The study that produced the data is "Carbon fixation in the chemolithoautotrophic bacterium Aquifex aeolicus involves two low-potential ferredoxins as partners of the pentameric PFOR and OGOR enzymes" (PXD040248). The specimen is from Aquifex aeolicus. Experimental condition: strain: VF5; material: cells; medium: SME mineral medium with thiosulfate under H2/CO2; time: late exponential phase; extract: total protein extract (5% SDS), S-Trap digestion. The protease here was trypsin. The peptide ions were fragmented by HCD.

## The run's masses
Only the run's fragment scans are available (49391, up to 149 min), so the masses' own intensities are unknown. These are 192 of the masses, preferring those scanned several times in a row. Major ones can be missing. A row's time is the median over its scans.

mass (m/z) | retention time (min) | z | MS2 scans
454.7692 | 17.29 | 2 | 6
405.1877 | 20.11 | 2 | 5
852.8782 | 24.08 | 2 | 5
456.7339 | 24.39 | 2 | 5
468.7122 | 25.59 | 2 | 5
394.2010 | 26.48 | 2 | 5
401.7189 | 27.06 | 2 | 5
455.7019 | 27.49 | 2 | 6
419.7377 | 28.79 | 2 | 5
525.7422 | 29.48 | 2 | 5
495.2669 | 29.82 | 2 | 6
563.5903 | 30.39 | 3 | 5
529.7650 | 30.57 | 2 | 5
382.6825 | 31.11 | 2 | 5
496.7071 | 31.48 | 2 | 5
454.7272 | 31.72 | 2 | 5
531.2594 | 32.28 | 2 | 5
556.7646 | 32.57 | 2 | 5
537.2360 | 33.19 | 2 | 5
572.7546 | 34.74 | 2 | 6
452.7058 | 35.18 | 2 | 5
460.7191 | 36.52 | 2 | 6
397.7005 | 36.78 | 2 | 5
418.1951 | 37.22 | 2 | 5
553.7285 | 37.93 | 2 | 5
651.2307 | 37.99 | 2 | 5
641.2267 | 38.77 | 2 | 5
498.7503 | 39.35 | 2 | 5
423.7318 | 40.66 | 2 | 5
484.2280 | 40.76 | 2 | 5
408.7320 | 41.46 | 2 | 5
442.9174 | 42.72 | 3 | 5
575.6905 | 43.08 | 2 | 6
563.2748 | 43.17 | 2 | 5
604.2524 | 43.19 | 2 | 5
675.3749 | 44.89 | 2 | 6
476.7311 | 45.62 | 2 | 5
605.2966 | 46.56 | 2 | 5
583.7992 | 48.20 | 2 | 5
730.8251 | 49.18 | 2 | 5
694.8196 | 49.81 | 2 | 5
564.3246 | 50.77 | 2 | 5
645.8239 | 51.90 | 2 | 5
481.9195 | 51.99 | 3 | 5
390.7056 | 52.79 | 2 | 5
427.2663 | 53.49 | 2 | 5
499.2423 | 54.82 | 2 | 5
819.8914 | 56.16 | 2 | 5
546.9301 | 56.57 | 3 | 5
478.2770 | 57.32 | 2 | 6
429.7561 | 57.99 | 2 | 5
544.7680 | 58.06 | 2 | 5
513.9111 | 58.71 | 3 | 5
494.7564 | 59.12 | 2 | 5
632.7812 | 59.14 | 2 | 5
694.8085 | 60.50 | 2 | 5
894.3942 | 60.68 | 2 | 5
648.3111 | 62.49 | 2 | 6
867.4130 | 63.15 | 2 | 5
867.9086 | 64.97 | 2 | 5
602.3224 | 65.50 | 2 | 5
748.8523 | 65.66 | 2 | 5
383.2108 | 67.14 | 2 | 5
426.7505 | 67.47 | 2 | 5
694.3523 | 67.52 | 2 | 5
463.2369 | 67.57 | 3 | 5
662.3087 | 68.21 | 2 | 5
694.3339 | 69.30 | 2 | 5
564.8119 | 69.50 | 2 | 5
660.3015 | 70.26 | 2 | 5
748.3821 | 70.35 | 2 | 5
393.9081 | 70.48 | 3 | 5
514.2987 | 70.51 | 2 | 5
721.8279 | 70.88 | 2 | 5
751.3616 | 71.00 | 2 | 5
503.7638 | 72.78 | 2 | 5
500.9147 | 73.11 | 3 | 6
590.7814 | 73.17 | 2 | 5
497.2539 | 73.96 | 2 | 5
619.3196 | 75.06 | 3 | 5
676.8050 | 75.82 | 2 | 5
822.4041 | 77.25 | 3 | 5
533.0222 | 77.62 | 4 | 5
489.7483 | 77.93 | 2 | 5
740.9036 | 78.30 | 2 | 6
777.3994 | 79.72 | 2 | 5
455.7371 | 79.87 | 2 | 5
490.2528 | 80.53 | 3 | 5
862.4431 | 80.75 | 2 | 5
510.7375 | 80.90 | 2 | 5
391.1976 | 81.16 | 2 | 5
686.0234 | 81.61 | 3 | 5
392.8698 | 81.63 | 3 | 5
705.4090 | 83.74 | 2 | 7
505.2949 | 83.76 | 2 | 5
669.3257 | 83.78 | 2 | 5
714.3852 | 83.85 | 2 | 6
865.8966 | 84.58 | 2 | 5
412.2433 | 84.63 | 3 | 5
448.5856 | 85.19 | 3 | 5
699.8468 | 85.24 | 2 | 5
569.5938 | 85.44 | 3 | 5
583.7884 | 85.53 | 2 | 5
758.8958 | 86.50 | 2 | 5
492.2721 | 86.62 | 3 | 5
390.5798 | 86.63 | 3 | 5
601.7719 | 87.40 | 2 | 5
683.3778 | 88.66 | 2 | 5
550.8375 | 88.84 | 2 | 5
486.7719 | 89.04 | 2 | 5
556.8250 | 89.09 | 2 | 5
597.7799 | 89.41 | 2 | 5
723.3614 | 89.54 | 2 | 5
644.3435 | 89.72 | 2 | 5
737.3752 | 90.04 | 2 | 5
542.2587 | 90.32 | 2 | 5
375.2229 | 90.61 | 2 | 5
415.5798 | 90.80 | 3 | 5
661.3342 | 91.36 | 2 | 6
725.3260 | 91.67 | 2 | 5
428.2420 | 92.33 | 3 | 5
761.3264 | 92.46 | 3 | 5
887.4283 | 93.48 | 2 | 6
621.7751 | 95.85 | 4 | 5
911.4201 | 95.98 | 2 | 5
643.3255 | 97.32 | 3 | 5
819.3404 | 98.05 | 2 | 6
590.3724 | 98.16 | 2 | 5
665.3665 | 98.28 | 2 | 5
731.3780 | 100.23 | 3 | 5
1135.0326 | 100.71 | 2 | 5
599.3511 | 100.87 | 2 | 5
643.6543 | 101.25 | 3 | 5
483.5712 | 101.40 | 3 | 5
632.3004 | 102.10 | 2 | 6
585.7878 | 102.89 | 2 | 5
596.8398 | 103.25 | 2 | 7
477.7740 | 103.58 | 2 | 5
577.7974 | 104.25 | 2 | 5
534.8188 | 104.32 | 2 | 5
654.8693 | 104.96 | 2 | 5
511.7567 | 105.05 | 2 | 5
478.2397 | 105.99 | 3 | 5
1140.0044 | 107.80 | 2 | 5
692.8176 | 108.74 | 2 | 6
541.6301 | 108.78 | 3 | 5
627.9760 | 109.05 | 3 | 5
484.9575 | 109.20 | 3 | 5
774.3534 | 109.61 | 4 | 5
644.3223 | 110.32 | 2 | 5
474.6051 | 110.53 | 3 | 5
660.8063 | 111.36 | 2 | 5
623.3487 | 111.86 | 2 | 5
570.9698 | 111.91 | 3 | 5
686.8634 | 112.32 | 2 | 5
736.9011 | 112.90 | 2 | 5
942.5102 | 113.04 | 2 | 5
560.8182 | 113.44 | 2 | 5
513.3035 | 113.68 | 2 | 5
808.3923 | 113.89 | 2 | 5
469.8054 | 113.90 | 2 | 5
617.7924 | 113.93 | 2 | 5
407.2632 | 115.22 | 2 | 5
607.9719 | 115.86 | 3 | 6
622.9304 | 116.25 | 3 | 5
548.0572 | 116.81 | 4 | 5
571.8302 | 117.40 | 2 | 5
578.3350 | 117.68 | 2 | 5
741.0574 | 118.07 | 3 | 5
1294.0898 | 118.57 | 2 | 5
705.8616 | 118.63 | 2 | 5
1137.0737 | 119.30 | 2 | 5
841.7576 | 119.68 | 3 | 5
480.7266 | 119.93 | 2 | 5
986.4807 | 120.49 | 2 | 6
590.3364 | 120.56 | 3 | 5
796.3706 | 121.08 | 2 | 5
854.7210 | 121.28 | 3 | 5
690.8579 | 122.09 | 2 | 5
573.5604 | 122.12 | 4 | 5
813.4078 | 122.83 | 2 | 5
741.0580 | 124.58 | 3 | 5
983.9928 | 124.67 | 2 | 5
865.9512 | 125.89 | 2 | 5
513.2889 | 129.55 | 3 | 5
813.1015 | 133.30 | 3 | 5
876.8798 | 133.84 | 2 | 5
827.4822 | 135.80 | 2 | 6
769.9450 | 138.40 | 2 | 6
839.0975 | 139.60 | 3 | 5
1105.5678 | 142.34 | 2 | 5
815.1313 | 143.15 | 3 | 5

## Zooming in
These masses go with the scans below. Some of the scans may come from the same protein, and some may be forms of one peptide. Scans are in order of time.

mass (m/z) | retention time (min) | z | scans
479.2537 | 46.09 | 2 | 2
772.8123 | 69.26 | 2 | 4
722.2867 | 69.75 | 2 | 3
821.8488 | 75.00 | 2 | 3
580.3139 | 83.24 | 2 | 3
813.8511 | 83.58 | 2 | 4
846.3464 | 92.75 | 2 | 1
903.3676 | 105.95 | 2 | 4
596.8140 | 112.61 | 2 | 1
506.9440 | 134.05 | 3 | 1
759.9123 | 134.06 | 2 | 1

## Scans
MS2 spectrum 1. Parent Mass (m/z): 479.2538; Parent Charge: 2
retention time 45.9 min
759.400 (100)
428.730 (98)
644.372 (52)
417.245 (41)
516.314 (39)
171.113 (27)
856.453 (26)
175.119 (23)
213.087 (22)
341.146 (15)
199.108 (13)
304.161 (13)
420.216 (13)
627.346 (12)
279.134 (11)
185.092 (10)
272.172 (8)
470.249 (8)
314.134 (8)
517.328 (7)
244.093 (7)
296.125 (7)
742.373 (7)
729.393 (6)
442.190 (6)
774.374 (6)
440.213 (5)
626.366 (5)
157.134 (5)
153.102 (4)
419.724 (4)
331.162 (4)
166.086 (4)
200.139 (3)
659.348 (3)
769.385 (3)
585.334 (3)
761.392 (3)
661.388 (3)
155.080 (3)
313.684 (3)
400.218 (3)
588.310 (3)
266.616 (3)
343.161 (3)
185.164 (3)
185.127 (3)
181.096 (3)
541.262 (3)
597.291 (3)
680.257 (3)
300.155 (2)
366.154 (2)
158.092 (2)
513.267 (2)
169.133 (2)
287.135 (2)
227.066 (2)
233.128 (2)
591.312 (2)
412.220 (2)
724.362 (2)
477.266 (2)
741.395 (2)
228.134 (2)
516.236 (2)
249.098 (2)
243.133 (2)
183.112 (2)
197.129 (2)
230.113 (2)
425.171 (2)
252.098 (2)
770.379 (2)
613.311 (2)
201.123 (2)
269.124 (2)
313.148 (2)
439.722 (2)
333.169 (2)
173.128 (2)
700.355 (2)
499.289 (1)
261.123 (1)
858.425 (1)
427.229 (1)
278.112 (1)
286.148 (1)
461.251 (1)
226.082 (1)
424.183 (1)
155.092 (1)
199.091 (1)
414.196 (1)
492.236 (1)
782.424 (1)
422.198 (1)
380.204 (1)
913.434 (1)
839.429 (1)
Putative peptide: TPDQVLER
How sure: very high
Source protein: 2-isopropylmalate synthase (leuA, O67862)
Annotated peaks: 175.12 (y1), 304.16 (y2), 417.25 (y3), 516.31 (y4), 644.37 (y5), 759.40 (y6), 380.20 (y6++), 856.45 (y7), 428.73 (y7++), 199.11 (b2), 314.13 (b3), 442.19 (b4), 541.26 (b5), 158.09 (y1-NH3), 286.15 (y2-H2O), 287.14 (y2-NH3), 400.22 (y3-NH3), 499.29 (y4-NH3), 626.37 (y5-H2O), 627.35 (y5-NH3), 313.68 (y5-H2O++), 741.40 (y6-H2O), 742.37 (y6-NH3), 839.43 (y7-NH3), 419.72 (y7-H2O++), 420.22 (y7-NH3++), 181.10 (b2-H2O), 296.13 (b3-H2O), 424.18 (b4-H2O), 425.17 (b4-NH3), 171.11 (a2), 414.20 (a4), 513.27 (a5), 470.25 (precursor-H2O++), 185.09 (int. PD-CO), 200.14 (int. QV-CO), 213.09 (int. PD), 228.13 (int. QV), 243.13 (int. LE), 244.09 (int. DQ), 341.15 (int. PDQ), 343.16 (int. DQV), 440.21 (int. PDQV)

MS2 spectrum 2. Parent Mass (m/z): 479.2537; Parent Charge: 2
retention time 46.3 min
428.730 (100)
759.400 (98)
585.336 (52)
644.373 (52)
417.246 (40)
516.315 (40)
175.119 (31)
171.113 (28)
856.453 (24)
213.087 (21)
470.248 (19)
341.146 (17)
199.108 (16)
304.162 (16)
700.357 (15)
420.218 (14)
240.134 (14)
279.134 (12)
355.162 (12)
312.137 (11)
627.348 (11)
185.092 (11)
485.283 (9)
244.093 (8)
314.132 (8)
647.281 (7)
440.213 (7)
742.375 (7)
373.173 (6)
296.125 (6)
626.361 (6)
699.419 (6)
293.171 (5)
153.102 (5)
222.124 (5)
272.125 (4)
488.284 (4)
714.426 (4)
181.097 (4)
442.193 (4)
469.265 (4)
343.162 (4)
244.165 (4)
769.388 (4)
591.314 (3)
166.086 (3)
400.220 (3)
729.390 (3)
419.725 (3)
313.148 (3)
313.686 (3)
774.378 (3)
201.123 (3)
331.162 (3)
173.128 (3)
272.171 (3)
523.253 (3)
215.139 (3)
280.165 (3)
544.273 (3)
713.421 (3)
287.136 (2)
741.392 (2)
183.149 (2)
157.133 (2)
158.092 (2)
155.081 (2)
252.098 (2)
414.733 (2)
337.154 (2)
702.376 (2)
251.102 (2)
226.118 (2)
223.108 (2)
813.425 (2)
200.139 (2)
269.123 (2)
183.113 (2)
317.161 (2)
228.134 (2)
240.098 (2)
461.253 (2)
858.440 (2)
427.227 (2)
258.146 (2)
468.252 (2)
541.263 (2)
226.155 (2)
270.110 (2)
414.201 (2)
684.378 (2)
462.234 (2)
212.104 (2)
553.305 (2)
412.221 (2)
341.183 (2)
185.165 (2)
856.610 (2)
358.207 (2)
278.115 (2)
The same precursor as scan 1 and at about the same time. Shared peaks include that scan's y1, y2, y3, y4, y5, y6, y7 and y7++.
Putative peptide: TPDQVLER
How sure: very high
Source protein: 2-isopropylmalate synthase (leuA, O67862)
Annotated peaks: 175.12 (y1), 304.16 (y2), 417.25 (y3), 516.32 (y4), 644.37 (y5), 759.40 (y6), 856.45 (y7), 428.73 (y7++), 199.11 (b2), 314.13 (b3), 442.19 (b4), 541.26 (b5), 158.09 (y1-NH3), 287.14 (y2-NH3), 400.22 (y3-NH3), 626.36 (y5-H2O), 627.35 (y5-NH3), 313.69 (y5-H2O++), 741.39 (y6-H2O), 742.38 (y6-NH3), 419.73 (y7-H2O++), 420.22 (y7-NH3++), 181.10 (b2-H2O), 296.13 (b3-H2O), 523.25 (b5-H2O), 171.11 (a2), 414.20 (a4), 470.25 (precursor-H2O++), 185.09 (int. PD-CO), 200.14 (int. QV-CO), 213.09 (int. PD), 228.13 (int. QV), 244.09 (int. DQ), 341.15 (int. PDQ), 343.16 (int. DQV), 440.21 (int. PDQV)

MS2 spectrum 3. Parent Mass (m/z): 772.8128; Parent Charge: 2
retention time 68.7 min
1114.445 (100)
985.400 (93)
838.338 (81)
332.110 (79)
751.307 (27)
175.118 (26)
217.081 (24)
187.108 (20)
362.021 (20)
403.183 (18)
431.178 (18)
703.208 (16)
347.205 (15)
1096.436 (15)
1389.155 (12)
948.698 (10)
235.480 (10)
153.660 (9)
Putative peptide: TDDVEFSC(+57.02)EDATR
How sure: very high
Source protein: 2-isopropylmalate synthase (leuA, O67862)
Annotated peaks: 175.12 (y1), 347.21 (y3), 751.31 (y6), 838.34 (y7), 985.40 (y8), 1114.45 (y9), 217.08 (b2), 332.11 (b3), 431.18 (b4), 1096.44 (y9-H2O), 403.18 (a4)

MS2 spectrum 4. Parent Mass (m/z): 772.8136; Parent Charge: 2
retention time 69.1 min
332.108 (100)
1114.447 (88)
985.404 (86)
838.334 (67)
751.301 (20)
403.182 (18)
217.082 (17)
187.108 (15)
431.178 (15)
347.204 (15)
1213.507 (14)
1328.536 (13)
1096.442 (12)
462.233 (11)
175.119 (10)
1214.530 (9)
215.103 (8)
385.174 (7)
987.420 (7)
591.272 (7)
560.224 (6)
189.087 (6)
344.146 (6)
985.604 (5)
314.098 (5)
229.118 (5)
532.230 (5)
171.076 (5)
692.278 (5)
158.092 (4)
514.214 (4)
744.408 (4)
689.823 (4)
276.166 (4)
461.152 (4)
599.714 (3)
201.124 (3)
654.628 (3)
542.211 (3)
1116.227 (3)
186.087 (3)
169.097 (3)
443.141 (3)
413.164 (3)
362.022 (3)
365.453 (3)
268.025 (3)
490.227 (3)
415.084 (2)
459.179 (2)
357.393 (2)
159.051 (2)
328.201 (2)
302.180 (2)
Same precursor as scan 3 and at about the same time. The peaks in common include scan 3's b3, b4, y1, y3, y6, y7, y8 and y9.
Putative peptide: TDDVEFSC(+57.02)EDATR
How sure: very high
Source protein: 2-isopropylmalate synthase (leuA, O67862)
Annotated peaks: 175.12 (y1), 276.17 (y2), 347.20 (y3), 462.23 (y4), 591.27 (y5), 751.30 (y6), 838.33 (y7), 985.40 (y8), 1114.45 (y9), 1213.51 (y10), 1328.54 (y11), 217.08 (b2), 332.11 (b3), 431.18 (b4), 560.22 (b5), 158.09 (y1-NH3), 1096.44 (y9-H2O), 314.10 (b3-H2O), 413.16 (b4-H2O), 542.21 (b5-H2O), 189.09 (a2), 403.18 (a4), 187.11 (int. DV-CO), 201.12 (int. VE-CO), 215.10 (int. DV), 229.12 (int. VE), 344.15 (int. DVE)

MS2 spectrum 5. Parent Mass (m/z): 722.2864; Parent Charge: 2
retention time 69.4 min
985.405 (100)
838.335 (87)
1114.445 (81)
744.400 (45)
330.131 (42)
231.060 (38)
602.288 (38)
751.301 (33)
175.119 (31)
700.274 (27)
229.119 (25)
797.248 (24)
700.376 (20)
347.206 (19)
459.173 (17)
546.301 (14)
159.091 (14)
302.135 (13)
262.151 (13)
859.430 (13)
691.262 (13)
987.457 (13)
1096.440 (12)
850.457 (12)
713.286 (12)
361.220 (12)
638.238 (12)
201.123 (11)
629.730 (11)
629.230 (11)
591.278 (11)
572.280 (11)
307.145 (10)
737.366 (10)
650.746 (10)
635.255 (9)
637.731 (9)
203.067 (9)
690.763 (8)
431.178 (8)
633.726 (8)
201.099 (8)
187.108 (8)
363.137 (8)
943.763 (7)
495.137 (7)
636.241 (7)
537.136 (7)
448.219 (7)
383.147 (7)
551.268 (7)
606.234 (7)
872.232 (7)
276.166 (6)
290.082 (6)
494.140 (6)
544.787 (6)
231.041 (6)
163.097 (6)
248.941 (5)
Relative to scan 3, the neutral mass is about 101.05 Da lighter. Recurring here: scan 3's y1, y3, y6, y7, y8 and y9. Moved by the same mass: that scan's b3 to 231.06 (b2 here), b4 to 330.13 (b3 here).
Putative peptide: DDVEFSC(+57.02)EDATR
How sure: very high
Source protein: 2-isopropylmalate synthase (leuA, O67862)
Annotated peaks: 175.12 (y1), 276.17 (y2), 347.21 (y3), 591.28 (y5), 751.30 (y6), 838.34 (y7), 985.41 (y8), 1114.45 (y9), 231.06 (b2), 330.13 (b3), 459.17 (b4), 606.23 (b5), 1096.44 (y9-H2O), 203.07 (a2), 302.14 (a3), 431.18 (a4), 713.29 (precursor-H2O++), 201.12 (int. VE-CO), 229.12 (int. VE), 290.08 (int. C(+57.02)E)

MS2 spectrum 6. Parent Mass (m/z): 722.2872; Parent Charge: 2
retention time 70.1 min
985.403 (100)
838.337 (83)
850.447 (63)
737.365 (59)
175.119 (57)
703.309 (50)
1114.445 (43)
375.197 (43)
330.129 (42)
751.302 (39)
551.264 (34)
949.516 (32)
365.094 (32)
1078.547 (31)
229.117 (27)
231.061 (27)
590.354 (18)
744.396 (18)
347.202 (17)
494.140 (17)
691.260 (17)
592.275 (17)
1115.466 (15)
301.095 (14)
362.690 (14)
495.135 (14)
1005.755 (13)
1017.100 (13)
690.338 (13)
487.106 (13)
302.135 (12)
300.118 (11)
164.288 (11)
Same precursor as scan 5. Shared peaks include scan 5's b2, b3, y1, y3, y6, y7, y8 and y9.
Putative peptide: DDVEFSC(+57.02)EDATR
How sure: very high
Source protein: 2-isopropylmalate synthase (leuA, O67862)
Annotated peaks: 175.12 (y1), 347.20 (y3), 751.30 (y6), 838.34 (y7), 985.40 (y8), 1114.45 (y9), 231.06 (b2), 330.13 (b3), 302.14 (a3), 229.12 (int. VE)

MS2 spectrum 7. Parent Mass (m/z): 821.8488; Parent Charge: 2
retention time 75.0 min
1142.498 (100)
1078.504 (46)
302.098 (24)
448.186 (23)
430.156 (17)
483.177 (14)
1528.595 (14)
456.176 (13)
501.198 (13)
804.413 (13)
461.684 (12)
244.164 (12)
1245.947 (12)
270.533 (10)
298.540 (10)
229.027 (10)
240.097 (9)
Putative peptide: DGEQAPGFSM(+15.99)TTEEK
How sure: low
Source protein: 2-isopropylmalate synthase (leuA, O67862), if the peptide is right
Annotated peaks: 1142.50 (y10), 302.10 (b3), 430.16 (b4), 501.20 (b5), 1078.50 (y10-CH4SO), 483.18 (b5-H2O)

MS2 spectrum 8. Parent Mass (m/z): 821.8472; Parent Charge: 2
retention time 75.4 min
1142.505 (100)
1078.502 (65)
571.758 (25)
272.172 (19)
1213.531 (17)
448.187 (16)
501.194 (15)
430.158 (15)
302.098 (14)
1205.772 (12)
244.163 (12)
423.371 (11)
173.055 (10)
Putative peptide: DGEQAPGFSM(+15.99)TTEEK
How sure: high
Source protein: 2-isopropylmalate synthase (leuA, O67862)
Annotated peaks: 1142.51 (y10), 571.76 (y10++), 1213.53 (y11), 173.06 (b2), 302.10 (b3), 430.16 (b4), 501.19 (b5), 1078.50 (y10-CH4SO)

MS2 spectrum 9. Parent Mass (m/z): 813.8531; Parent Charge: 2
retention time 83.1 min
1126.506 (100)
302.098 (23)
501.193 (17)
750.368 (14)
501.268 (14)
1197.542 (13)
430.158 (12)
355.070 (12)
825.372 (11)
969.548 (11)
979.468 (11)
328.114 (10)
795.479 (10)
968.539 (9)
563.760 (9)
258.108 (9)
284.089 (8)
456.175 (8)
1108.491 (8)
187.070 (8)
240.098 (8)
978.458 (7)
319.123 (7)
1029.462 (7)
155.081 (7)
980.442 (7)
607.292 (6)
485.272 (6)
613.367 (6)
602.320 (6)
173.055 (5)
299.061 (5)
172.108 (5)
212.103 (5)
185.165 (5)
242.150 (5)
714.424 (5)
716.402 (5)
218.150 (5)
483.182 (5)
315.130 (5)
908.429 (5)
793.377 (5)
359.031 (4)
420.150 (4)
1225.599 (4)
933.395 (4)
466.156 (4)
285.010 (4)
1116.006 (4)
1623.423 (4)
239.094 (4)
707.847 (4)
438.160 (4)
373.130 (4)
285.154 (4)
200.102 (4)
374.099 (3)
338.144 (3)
Relative to scan 8, the neutral mass is about 15.99 Da lighter. Recurring here: scan 8's b2, b3, b4 and b5. Shifted by that mass, divided by the ion's charge: that scan's y10 to 1126.51, y10++ to 563.76, y11 to 1197.54.
Putative peptide: DGEQAPGFSMTTEEK
How sure: very high
Source protein: 2-isopropylmalate synthase (leuA, O67862)
Annotated peaks: 607.29 (y5), 825.37 (y7), 1029.46 (y9), 1126.51 (y10), 563.76 (y10++), 1197.54 (y11), 173.06 (b2), 302.10 (b3), 430.16 (b4), 501.19 (b5), 1108.49 (y10-H2O), 284.09 (b3-H2O), 483.18 (b5-H2O), 155.08 (int. PG), 172.11 (int. QA-CO), 187.07 (int. GE), 200.10 (int. QA), 240.10 (int. EQ-H2O), 258.11 (int. EQ), 315.13 (int. GEQ)

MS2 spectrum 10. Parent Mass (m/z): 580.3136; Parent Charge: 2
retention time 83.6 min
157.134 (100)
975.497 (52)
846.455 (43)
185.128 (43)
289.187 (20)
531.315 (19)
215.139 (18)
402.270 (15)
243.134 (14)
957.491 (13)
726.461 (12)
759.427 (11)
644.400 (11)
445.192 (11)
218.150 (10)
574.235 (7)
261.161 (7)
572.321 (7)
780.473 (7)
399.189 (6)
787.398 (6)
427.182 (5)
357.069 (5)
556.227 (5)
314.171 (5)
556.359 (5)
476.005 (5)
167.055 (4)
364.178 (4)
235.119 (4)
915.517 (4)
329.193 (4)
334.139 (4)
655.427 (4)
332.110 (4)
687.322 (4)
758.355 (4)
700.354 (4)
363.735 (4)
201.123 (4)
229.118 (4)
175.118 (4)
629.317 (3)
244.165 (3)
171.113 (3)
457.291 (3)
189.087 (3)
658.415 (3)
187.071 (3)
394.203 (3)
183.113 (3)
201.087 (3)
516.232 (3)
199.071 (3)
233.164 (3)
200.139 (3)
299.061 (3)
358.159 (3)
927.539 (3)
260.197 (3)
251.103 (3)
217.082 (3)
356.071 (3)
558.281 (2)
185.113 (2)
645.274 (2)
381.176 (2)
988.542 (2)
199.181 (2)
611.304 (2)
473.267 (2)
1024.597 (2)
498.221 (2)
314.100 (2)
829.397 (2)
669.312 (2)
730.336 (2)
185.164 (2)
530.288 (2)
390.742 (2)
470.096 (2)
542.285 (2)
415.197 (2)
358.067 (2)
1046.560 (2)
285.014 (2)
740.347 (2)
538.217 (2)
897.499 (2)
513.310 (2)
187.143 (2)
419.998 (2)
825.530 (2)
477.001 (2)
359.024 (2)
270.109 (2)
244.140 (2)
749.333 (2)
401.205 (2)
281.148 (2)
Putative peptide: ALESDIEIAAK
How sure: very high
Source protein: 2-isopropylmalate synthase (leuA, O67862)
Annotated peaks: 218.15 (y2), 289.19 (y3), 402.27 (y4), 531.32 (y5), 644.40 (y6), 759.43 (y7), 846.46 (y8), 975.50 (y9), 185.13 (b2), 314.17 (b3), 401.21 (b4), 516.23 (b5), 629.32 (b6), 758.36 (b7), 200.14 (y2-H2O), 201.12 (y2-NH3), 513.31 (y5-H2O), 957.49 (y9-H2O), 498.22 (b5-H2O), 611.30 (b6-H2O), 740.35 (b7-H2O), 157.13 (a2), 189.09 (int. ES-CO), 199.07 (int. ES-H2O), 215.14 (int. LE-CO), 217.08 (int. ES), 229.12 (int. DI), 243.13 (int. LE), 314.10 (int. ESD-H2O), 332.11 (int. ESD), 358.16 (int. DIE), 445.19 (int. LESD)

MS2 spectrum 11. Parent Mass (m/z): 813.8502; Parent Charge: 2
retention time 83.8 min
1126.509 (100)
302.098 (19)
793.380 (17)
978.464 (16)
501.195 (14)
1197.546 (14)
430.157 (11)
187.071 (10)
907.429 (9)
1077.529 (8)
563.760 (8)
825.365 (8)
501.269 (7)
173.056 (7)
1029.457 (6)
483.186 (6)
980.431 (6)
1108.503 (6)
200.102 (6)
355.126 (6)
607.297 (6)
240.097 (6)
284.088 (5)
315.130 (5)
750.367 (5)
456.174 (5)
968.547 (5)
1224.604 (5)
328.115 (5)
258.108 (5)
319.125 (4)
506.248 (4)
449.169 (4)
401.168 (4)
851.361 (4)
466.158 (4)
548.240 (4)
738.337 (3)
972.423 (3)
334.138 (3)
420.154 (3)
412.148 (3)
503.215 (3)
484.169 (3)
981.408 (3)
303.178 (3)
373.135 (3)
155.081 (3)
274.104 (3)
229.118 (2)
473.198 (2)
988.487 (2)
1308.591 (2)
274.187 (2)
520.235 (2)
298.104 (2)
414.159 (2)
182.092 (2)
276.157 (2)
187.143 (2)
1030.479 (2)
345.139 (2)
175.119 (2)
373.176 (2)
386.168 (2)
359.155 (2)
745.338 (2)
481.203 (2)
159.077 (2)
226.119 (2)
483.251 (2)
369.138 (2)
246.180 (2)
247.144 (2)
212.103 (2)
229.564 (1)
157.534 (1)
Same precursor as scan 9. The peaks in common include scan 9's b4, b5, y5, y7, y9, y10, y10++ and y11.
Putative peptide: DGEQAPGFSMTTEEK
How sure: very high
Source protein: 2-isopropylmalate synthase (leuA, O67862)
Annotated peaks: 276.16 (y2), 506.25 (y4), 607.30 (y5), 738.34 (y6), 825.37 (y7), 972.42 (y8), 1029.46 (y9), 1126.51 (y10), 563.76 (y10++), 1197.55 (y11), 173.06 (b2), 302.10 (b3), 430.16 (b4), 501.20 (b5), 1108.50 (y10-H2O), 1308.59 (y12-NH3), 284.09 (b3-H2O), 412.15 (b4-H2O), 483.19 (b5-H2O), 484.17 (b5-NH3), 274.10 (a3), 473.20 (a5), 155.08 (int. PG), 159.08 (int. GE-CO), 187.07 (int. GE), 200.10 (int. QA), 226.12 (int. APG), 240.10 (int. EQ-H2O), 258.11 (int. EQ), 315.13 (int. GEQ), 386.17 (int. GEQA)

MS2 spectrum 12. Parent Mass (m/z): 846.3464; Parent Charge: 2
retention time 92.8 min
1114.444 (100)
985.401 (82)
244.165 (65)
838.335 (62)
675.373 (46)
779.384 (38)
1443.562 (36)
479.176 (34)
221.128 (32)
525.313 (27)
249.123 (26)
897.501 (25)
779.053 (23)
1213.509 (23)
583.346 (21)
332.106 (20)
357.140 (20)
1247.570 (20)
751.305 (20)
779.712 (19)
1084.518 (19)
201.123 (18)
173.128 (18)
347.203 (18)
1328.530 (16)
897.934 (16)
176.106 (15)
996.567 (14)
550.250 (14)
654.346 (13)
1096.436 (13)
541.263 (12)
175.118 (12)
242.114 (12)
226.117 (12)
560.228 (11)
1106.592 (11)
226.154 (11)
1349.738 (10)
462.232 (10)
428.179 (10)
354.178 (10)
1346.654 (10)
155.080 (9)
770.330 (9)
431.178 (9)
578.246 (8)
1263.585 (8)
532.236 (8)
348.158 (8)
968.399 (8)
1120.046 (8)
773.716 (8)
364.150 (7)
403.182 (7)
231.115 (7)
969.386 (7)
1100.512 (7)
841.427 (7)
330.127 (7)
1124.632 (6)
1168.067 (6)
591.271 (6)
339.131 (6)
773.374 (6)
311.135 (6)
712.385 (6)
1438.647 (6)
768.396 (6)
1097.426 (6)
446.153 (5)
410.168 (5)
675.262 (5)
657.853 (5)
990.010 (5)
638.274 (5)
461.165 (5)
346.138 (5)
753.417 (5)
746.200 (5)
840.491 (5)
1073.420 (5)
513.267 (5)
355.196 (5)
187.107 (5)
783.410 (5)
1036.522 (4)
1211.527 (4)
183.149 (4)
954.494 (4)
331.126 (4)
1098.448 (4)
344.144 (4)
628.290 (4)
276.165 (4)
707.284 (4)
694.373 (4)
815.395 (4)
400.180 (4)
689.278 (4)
Against scan 4, the neutral mass is about 147.07 Da heavier. Shared peaks include scan 4's y4, y5, y6, y7, y8, y9, y10 and y11. Shifted by that mass: that scan's b2 to 364.15 (b3 here), b3 to 479.18 (b4 here), b4 to 578.25 (b5 here), b5 to 707.28 (b6 here).
Putative peptide: FTDDVEFSC(+57.02)EDATR
How sure: very high
Source protein: 2-isopropylmalate synthase (leuA, O67862)
Annotated peaks: 175.12 (y1), 276.17 (y2), 347.20 (y3), 462.23 (y4), 591.27 (y5), 751.31 (y6), 838.34 (y7), 985.40 (y8), 1114.44 (y9), 1213.51 (y10), 1328.53 (y11), 1443.56 (y12), 249.12 (b2), 364.15 (b3), 479.18 (b4), 578.25 (b5), 707.28 (b6), 1096.44 (y9-H2O), 1097.43 (y9-NH3), 231.12 (b2-H2O), 346.14 (b3-H2O), 461.17 (b4-H2O), 560.23 (b5-H2O), 689.28 (b6-H2O), 221.13 (a2), 550.25 (a5), 330.13 (int. DDV), 332.11 (int. TDD), 344.14 (int. DVE), 431.18 (int. TDDV)

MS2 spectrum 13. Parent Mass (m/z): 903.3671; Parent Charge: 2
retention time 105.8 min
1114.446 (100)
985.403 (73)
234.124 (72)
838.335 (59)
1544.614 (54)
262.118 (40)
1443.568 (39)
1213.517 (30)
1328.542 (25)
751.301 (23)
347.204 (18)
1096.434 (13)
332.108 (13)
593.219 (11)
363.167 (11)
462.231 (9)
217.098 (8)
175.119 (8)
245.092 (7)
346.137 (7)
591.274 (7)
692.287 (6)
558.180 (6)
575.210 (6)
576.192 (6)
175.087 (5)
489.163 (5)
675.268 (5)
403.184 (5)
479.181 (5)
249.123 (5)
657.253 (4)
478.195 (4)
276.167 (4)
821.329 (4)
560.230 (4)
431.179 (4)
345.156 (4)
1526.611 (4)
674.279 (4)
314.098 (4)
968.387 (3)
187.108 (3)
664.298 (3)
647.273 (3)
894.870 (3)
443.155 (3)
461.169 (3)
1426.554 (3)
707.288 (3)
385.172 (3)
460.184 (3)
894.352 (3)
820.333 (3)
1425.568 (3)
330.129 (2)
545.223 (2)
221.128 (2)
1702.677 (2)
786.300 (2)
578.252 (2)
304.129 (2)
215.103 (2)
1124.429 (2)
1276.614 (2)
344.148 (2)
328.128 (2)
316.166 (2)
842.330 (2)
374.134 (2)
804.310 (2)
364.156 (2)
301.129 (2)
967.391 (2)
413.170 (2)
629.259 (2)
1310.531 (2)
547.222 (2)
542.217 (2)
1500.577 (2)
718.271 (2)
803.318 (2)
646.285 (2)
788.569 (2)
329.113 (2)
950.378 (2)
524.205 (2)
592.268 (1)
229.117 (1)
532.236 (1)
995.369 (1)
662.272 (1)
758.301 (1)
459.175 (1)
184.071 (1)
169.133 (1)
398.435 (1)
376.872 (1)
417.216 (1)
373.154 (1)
Compared with scan 12, this peptide measures about 114.04 Da heavier. Recurring here: that scan's y5, y6, y7, y8, y9, y10, y11 and y12. Shifted by that mass: scan 12's b2 to 363.17 (b3 here), b3 to 478.20 (b4 here), b4 to 593.22 (b5 here), b5 to 692.29 (b6 here), b6 to 821.33 (b7 here).
Putative peptide: NFTDDVEFSC(+57.02)EDATR
How sure: very high
Source protein: 2-isopropylmalate synthase (leuA, O67862)
Annotated peaks: 175.12 (y1), 276.17 (y2), 347.20 (y3), 462.23 (y4), 591.27 (y5), 751.30 (y6), 838.34 (y7), 985.40 (y8), 1114.45 (y9), 1213.52 (y10), 1328.54 (y11), 1443.57 (y12), 1544.61 (y13), 262.12 (b2), 363.17 (b3), 478.20 (b4), 593.22 (b5), 692.29 (b6), 821.33 (b7), 967.39 (y8-H2O), 1096.43 (y9-H2O), 1310.53 (y11-H2O), 1425.57 (y12-H2O), 1426.55 (y12-NH3), 1526.61 (y13-H2O), 245.09 (b2-NH3), 345.16 (b3-H2O), 346.14 (b3-NH3), 460.18 (b4-H2O), 461.17 (b4-NH3), 575.21 (b5-H2O), 576.19 (b5-NH3), 674.28 (b6-H2O), 803.32 (b7-H2O), 804.31 (b7-NH3), 234.12 (a2), 664.30 (a6), 187.11 (int. DV-CO), 215.10 (int. DV), 221.13 (int. FT-CO), 229.12 (int. VE), 249.12 (int. FT), 314.10 (int. TDD-H2O), 330.13 (int. DDV), 332.11 (int. TDD), 344.15 (int. DVE), 431.18 (int. TDDV), 459.18 (int. DDVE)

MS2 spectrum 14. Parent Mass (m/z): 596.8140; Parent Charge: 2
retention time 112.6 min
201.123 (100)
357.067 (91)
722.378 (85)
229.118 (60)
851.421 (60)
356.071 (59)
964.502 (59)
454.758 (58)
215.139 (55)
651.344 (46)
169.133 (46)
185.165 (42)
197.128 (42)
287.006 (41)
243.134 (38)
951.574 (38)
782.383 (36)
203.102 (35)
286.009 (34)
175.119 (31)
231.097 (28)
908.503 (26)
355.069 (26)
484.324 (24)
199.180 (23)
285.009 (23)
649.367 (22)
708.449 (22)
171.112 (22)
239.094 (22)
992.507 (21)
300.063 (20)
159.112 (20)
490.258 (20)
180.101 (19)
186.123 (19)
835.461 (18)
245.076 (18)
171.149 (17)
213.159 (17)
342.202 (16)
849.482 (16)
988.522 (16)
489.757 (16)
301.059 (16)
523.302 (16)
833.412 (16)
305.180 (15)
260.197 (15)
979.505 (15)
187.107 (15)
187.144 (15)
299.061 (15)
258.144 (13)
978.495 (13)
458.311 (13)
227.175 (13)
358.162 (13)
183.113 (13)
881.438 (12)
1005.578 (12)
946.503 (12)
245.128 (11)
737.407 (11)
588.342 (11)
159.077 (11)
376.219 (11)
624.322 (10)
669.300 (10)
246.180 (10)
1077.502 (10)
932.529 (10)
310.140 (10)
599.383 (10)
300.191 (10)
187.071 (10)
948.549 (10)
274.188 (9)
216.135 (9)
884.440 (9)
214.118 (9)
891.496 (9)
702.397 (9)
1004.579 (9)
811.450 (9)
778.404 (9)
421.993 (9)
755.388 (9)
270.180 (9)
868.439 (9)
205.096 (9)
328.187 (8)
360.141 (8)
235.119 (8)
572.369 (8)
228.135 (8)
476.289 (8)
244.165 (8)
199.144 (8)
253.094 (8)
Putative peptide: DIIEAGFAAASK
How sure: very high
Source protein: 2-isopropylmalate synthase (leuA, O67862)
Annotated peaks: 305.18 (y3), 376.22 (y4), 651.34 (y7), 722.38 (y8), 851.42 (y9), 964.50 (y10), 229.12 (b2), 342.20 (b3), 216.14 (y2-H2O), 833.41 (y9-H2O), 946.50 (y10-H2O), 201.12 (a2), 214.12 (int. AAA)

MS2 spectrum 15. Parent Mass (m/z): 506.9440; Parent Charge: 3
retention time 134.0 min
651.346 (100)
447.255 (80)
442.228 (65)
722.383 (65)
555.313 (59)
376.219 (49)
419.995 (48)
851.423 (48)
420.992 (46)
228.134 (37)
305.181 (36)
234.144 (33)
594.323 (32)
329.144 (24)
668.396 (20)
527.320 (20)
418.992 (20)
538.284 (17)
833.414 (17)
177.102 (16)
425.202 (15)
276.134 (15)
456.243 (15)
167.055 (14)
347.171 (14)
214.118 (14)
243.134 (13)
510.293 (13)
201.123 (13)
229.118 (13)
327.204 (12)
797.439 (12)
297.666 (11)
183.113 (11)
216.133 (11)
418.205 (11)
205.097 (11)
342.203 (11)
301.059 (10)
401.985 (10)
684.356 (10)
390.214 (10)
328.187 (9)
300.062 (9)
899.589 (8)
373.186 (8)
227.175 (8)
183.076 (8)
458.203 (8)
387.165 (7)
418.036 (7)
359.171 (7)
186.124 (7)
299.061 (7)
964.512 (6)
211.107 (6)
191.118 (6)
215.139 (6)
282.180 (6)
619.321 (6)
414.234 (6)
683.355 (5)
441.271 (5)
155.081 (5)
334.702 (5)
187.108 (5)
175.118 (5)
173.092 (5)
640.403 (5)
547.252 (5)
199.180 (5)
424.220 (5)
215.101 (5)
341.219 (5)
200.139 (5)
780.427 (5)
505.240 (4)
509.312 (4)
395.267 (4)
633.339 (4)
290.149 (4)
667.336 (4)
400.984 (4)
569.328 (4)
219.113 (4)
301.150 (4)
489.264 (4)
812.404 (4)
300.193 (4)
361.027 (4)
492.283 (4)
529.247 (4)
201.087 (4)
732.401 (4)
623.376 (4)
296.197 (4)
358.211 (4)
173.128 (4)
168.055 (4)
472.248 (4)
Compared with scan 14, this peptide measures about 326.20 Da heavier. The peaks in common include scan 14's y3, y4, y7, y8, y9 and y10. Shifted by that mass: scan 14's b2 to 555.31 (b5 here), b3 to 668.40 (b6 here).
Putative peptide: LNVDIIEAGFAAASK
How sure: very high
Source protein: 2-isopropylmalate synthase (leuA, O67862)
Annotated peaks: 234.14 (y2), 305.18 (y3), 376.22 (y4), 447.26 (y5), 594.32 (y6), 297.67 (y6++), 651.35 (y7), 722.38 (y8), 851.42 (y9), 964.51 (y10), 228.13 (b2), 327.20 (b3), 442.23 (b4), 555.31 (b5), 668.40 (b6), 797.44 (b7), 216.13 (y2-H2O), 358.21 (y4-H2O), 633.34 (y7-H2O), 833.41 (y9-H2O), 211.11 (b2-NH3), 424.22 (b4-H2O), 425.20 (b4-NH3), 538.28 (b5-NH3), 200.14 (a2), 414.23 (a4), 527.32 (a5), 640.40 (a6), 173.09 (int. EA-CO), 177.10 (int. GF-CO), 183.08 (int. EA-H2O), 186.12 (int. NV-CO), 187.11 (int. VD-CO), 191.12 (int. FA-CO), 199.18 (int. II-CO), 201.09 (int. EA), 201.12 (int. DI-CO), 205.10 (int. GF), 214.12 (int. NV), 215.10 (int. VD), 215.14 (int. IE-CO), 219.11 (int. FA), 227.18 (int. II), 229.12 (int. DI), 243.13 (int. IE), 276.13 (int. AGF), 290.15 (int. FAA), 301.15 (int. AAAS), 328.19 (int. VDI), 329.14 (int. NVD), 342.20 (int. DII), 347.17 (int. AGFA), 441.27 (int. VDII)

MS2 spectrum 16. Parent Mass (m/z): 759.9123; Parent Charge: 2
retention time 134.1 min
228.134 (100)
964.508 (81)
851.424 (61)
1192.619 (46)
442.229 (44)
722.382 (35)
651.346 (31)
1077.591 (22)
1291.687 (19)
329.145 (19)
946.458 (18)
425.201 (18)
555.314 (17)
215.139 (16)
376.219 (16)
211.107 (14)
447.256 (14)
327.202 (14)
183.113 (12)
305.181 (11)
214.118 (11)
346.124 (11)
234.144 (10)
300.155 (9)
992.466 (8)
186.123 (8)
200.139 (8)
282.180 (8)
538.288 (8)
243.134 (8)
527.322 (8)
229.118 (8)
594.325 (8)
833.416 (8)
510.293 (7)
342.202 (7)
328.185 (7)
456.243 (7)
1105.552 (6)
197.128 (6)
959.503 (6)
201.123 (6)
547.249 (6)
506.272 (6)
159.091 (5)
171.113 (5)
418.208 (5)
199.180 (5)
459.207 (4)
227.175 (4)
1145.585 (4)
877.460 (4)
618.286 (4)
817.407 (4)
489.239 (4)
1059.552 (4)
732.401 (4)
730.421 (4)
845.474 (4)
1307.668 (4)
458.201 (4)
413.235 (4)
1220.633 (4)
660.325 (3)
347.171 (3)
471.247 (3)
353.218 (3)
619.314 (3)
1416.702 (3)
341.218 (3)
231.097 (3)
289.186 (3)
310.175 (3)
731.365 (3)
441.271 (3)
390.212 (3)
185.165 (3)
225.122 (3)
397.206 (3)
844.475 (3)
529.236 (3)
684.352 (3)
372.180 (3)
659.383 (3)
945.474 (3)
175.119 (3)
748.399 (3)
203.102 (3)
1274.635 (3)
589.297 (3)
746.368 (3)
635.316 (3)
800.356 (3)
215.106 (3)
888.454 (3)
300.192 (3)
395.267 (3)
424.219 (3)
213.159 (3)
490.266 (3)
Same neutral mass as scan 15, in a different charge state and at about the same time. Shared peaks include scan 15's y3, y4, y5, y6, y7, y8, y9 and y10.
Putative peptide: LNVDIIEAGFAAASK
How sure: very high
Source protein: 2-isopropylmalate synthase (leuA, O67862)
Annotated peaks: 234.14 (y2), 305.18 (y3), 376.22 (y4), 447.26 (y5), 594.33 (y6), 651.35 (y7), 722.38 (y8), 851.42 (y9), 964.51 (y10), 1077.59 (y11), 1192.62 (y12), 1291.69 (y13), 228.13 (b2), 327.20 (b3), 442.23 (b4), 555.31 (b5), 833.42 (y9-H2O), 211.11 (b2-NH3), 310.18 (b3-NH3), 424.22 (b4-H2O), 425.20 (b4-NH3), 538.29 (b5-NH3), 200.14 (a2), 527.32 (a5), 186.12 (int. NV-CO), 199.18 (int. II-CO), 201.12 (int. DI-CO), 214.12 (int. NV), 227.18 (int. II), 229.12 (int. DI), 328.19 (int. VDI), 329.15 (int. NVD), 342.20 (int. DII), 347.17 (int. AGFA), 441.27 (int. VDII), 471.25 (int. DIIE)
Looks chimeric with: EIEWDEALEIAAK, charge 2, m/z 758.88; its peaks: 243.13 (b2), 289.19 (y3), 844.48 (y8), 959.50 (y9), 1145.59 (y10)

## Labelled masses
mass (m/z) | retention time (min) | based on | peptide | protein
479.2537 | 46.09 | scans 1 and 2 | TPDQVLER | leuA
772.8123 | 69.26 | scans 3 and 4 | TDDVEFSC(+57.02)EDATR | leuA
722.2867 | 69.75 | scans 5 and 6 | DDVEFSC(+57.02)EDATR | leuA
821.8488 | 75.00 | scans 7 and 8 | DGEQAPGFSM(+15.99)TTEEK | leuA
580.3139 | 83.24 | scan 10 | ALESDIEIAAK | leuA
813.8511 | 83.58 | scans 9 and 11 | DGEQAPGFSMTTEEK | leuA
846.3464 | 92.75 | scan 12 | FTDDVEFSC(+57.02)EDATR | leuA
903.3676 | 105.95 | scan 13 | NFTDDVEFSC(+57.02)EDATR | leuA
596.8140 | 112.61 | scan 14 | DIIEAGFAAASK | leuA
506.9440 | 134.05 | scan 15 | LNVDIIEAGFAAASK | leuA
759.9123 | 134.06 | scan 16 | LNVDIIEAGFAAASK | leuA

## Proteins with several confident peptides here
- Scans 1, 2, 3, 4, 5, 6, 8, 9, 10, 11, 12, 13, 14, 15 and 16: 9 peptides of 2-isopropylmalate synthase (leuA, O67862). These scans cover residues 14-28, 38-52, 76-86, 114-121 and 131-145 of its 520 residues. Scan 7 may belong here too.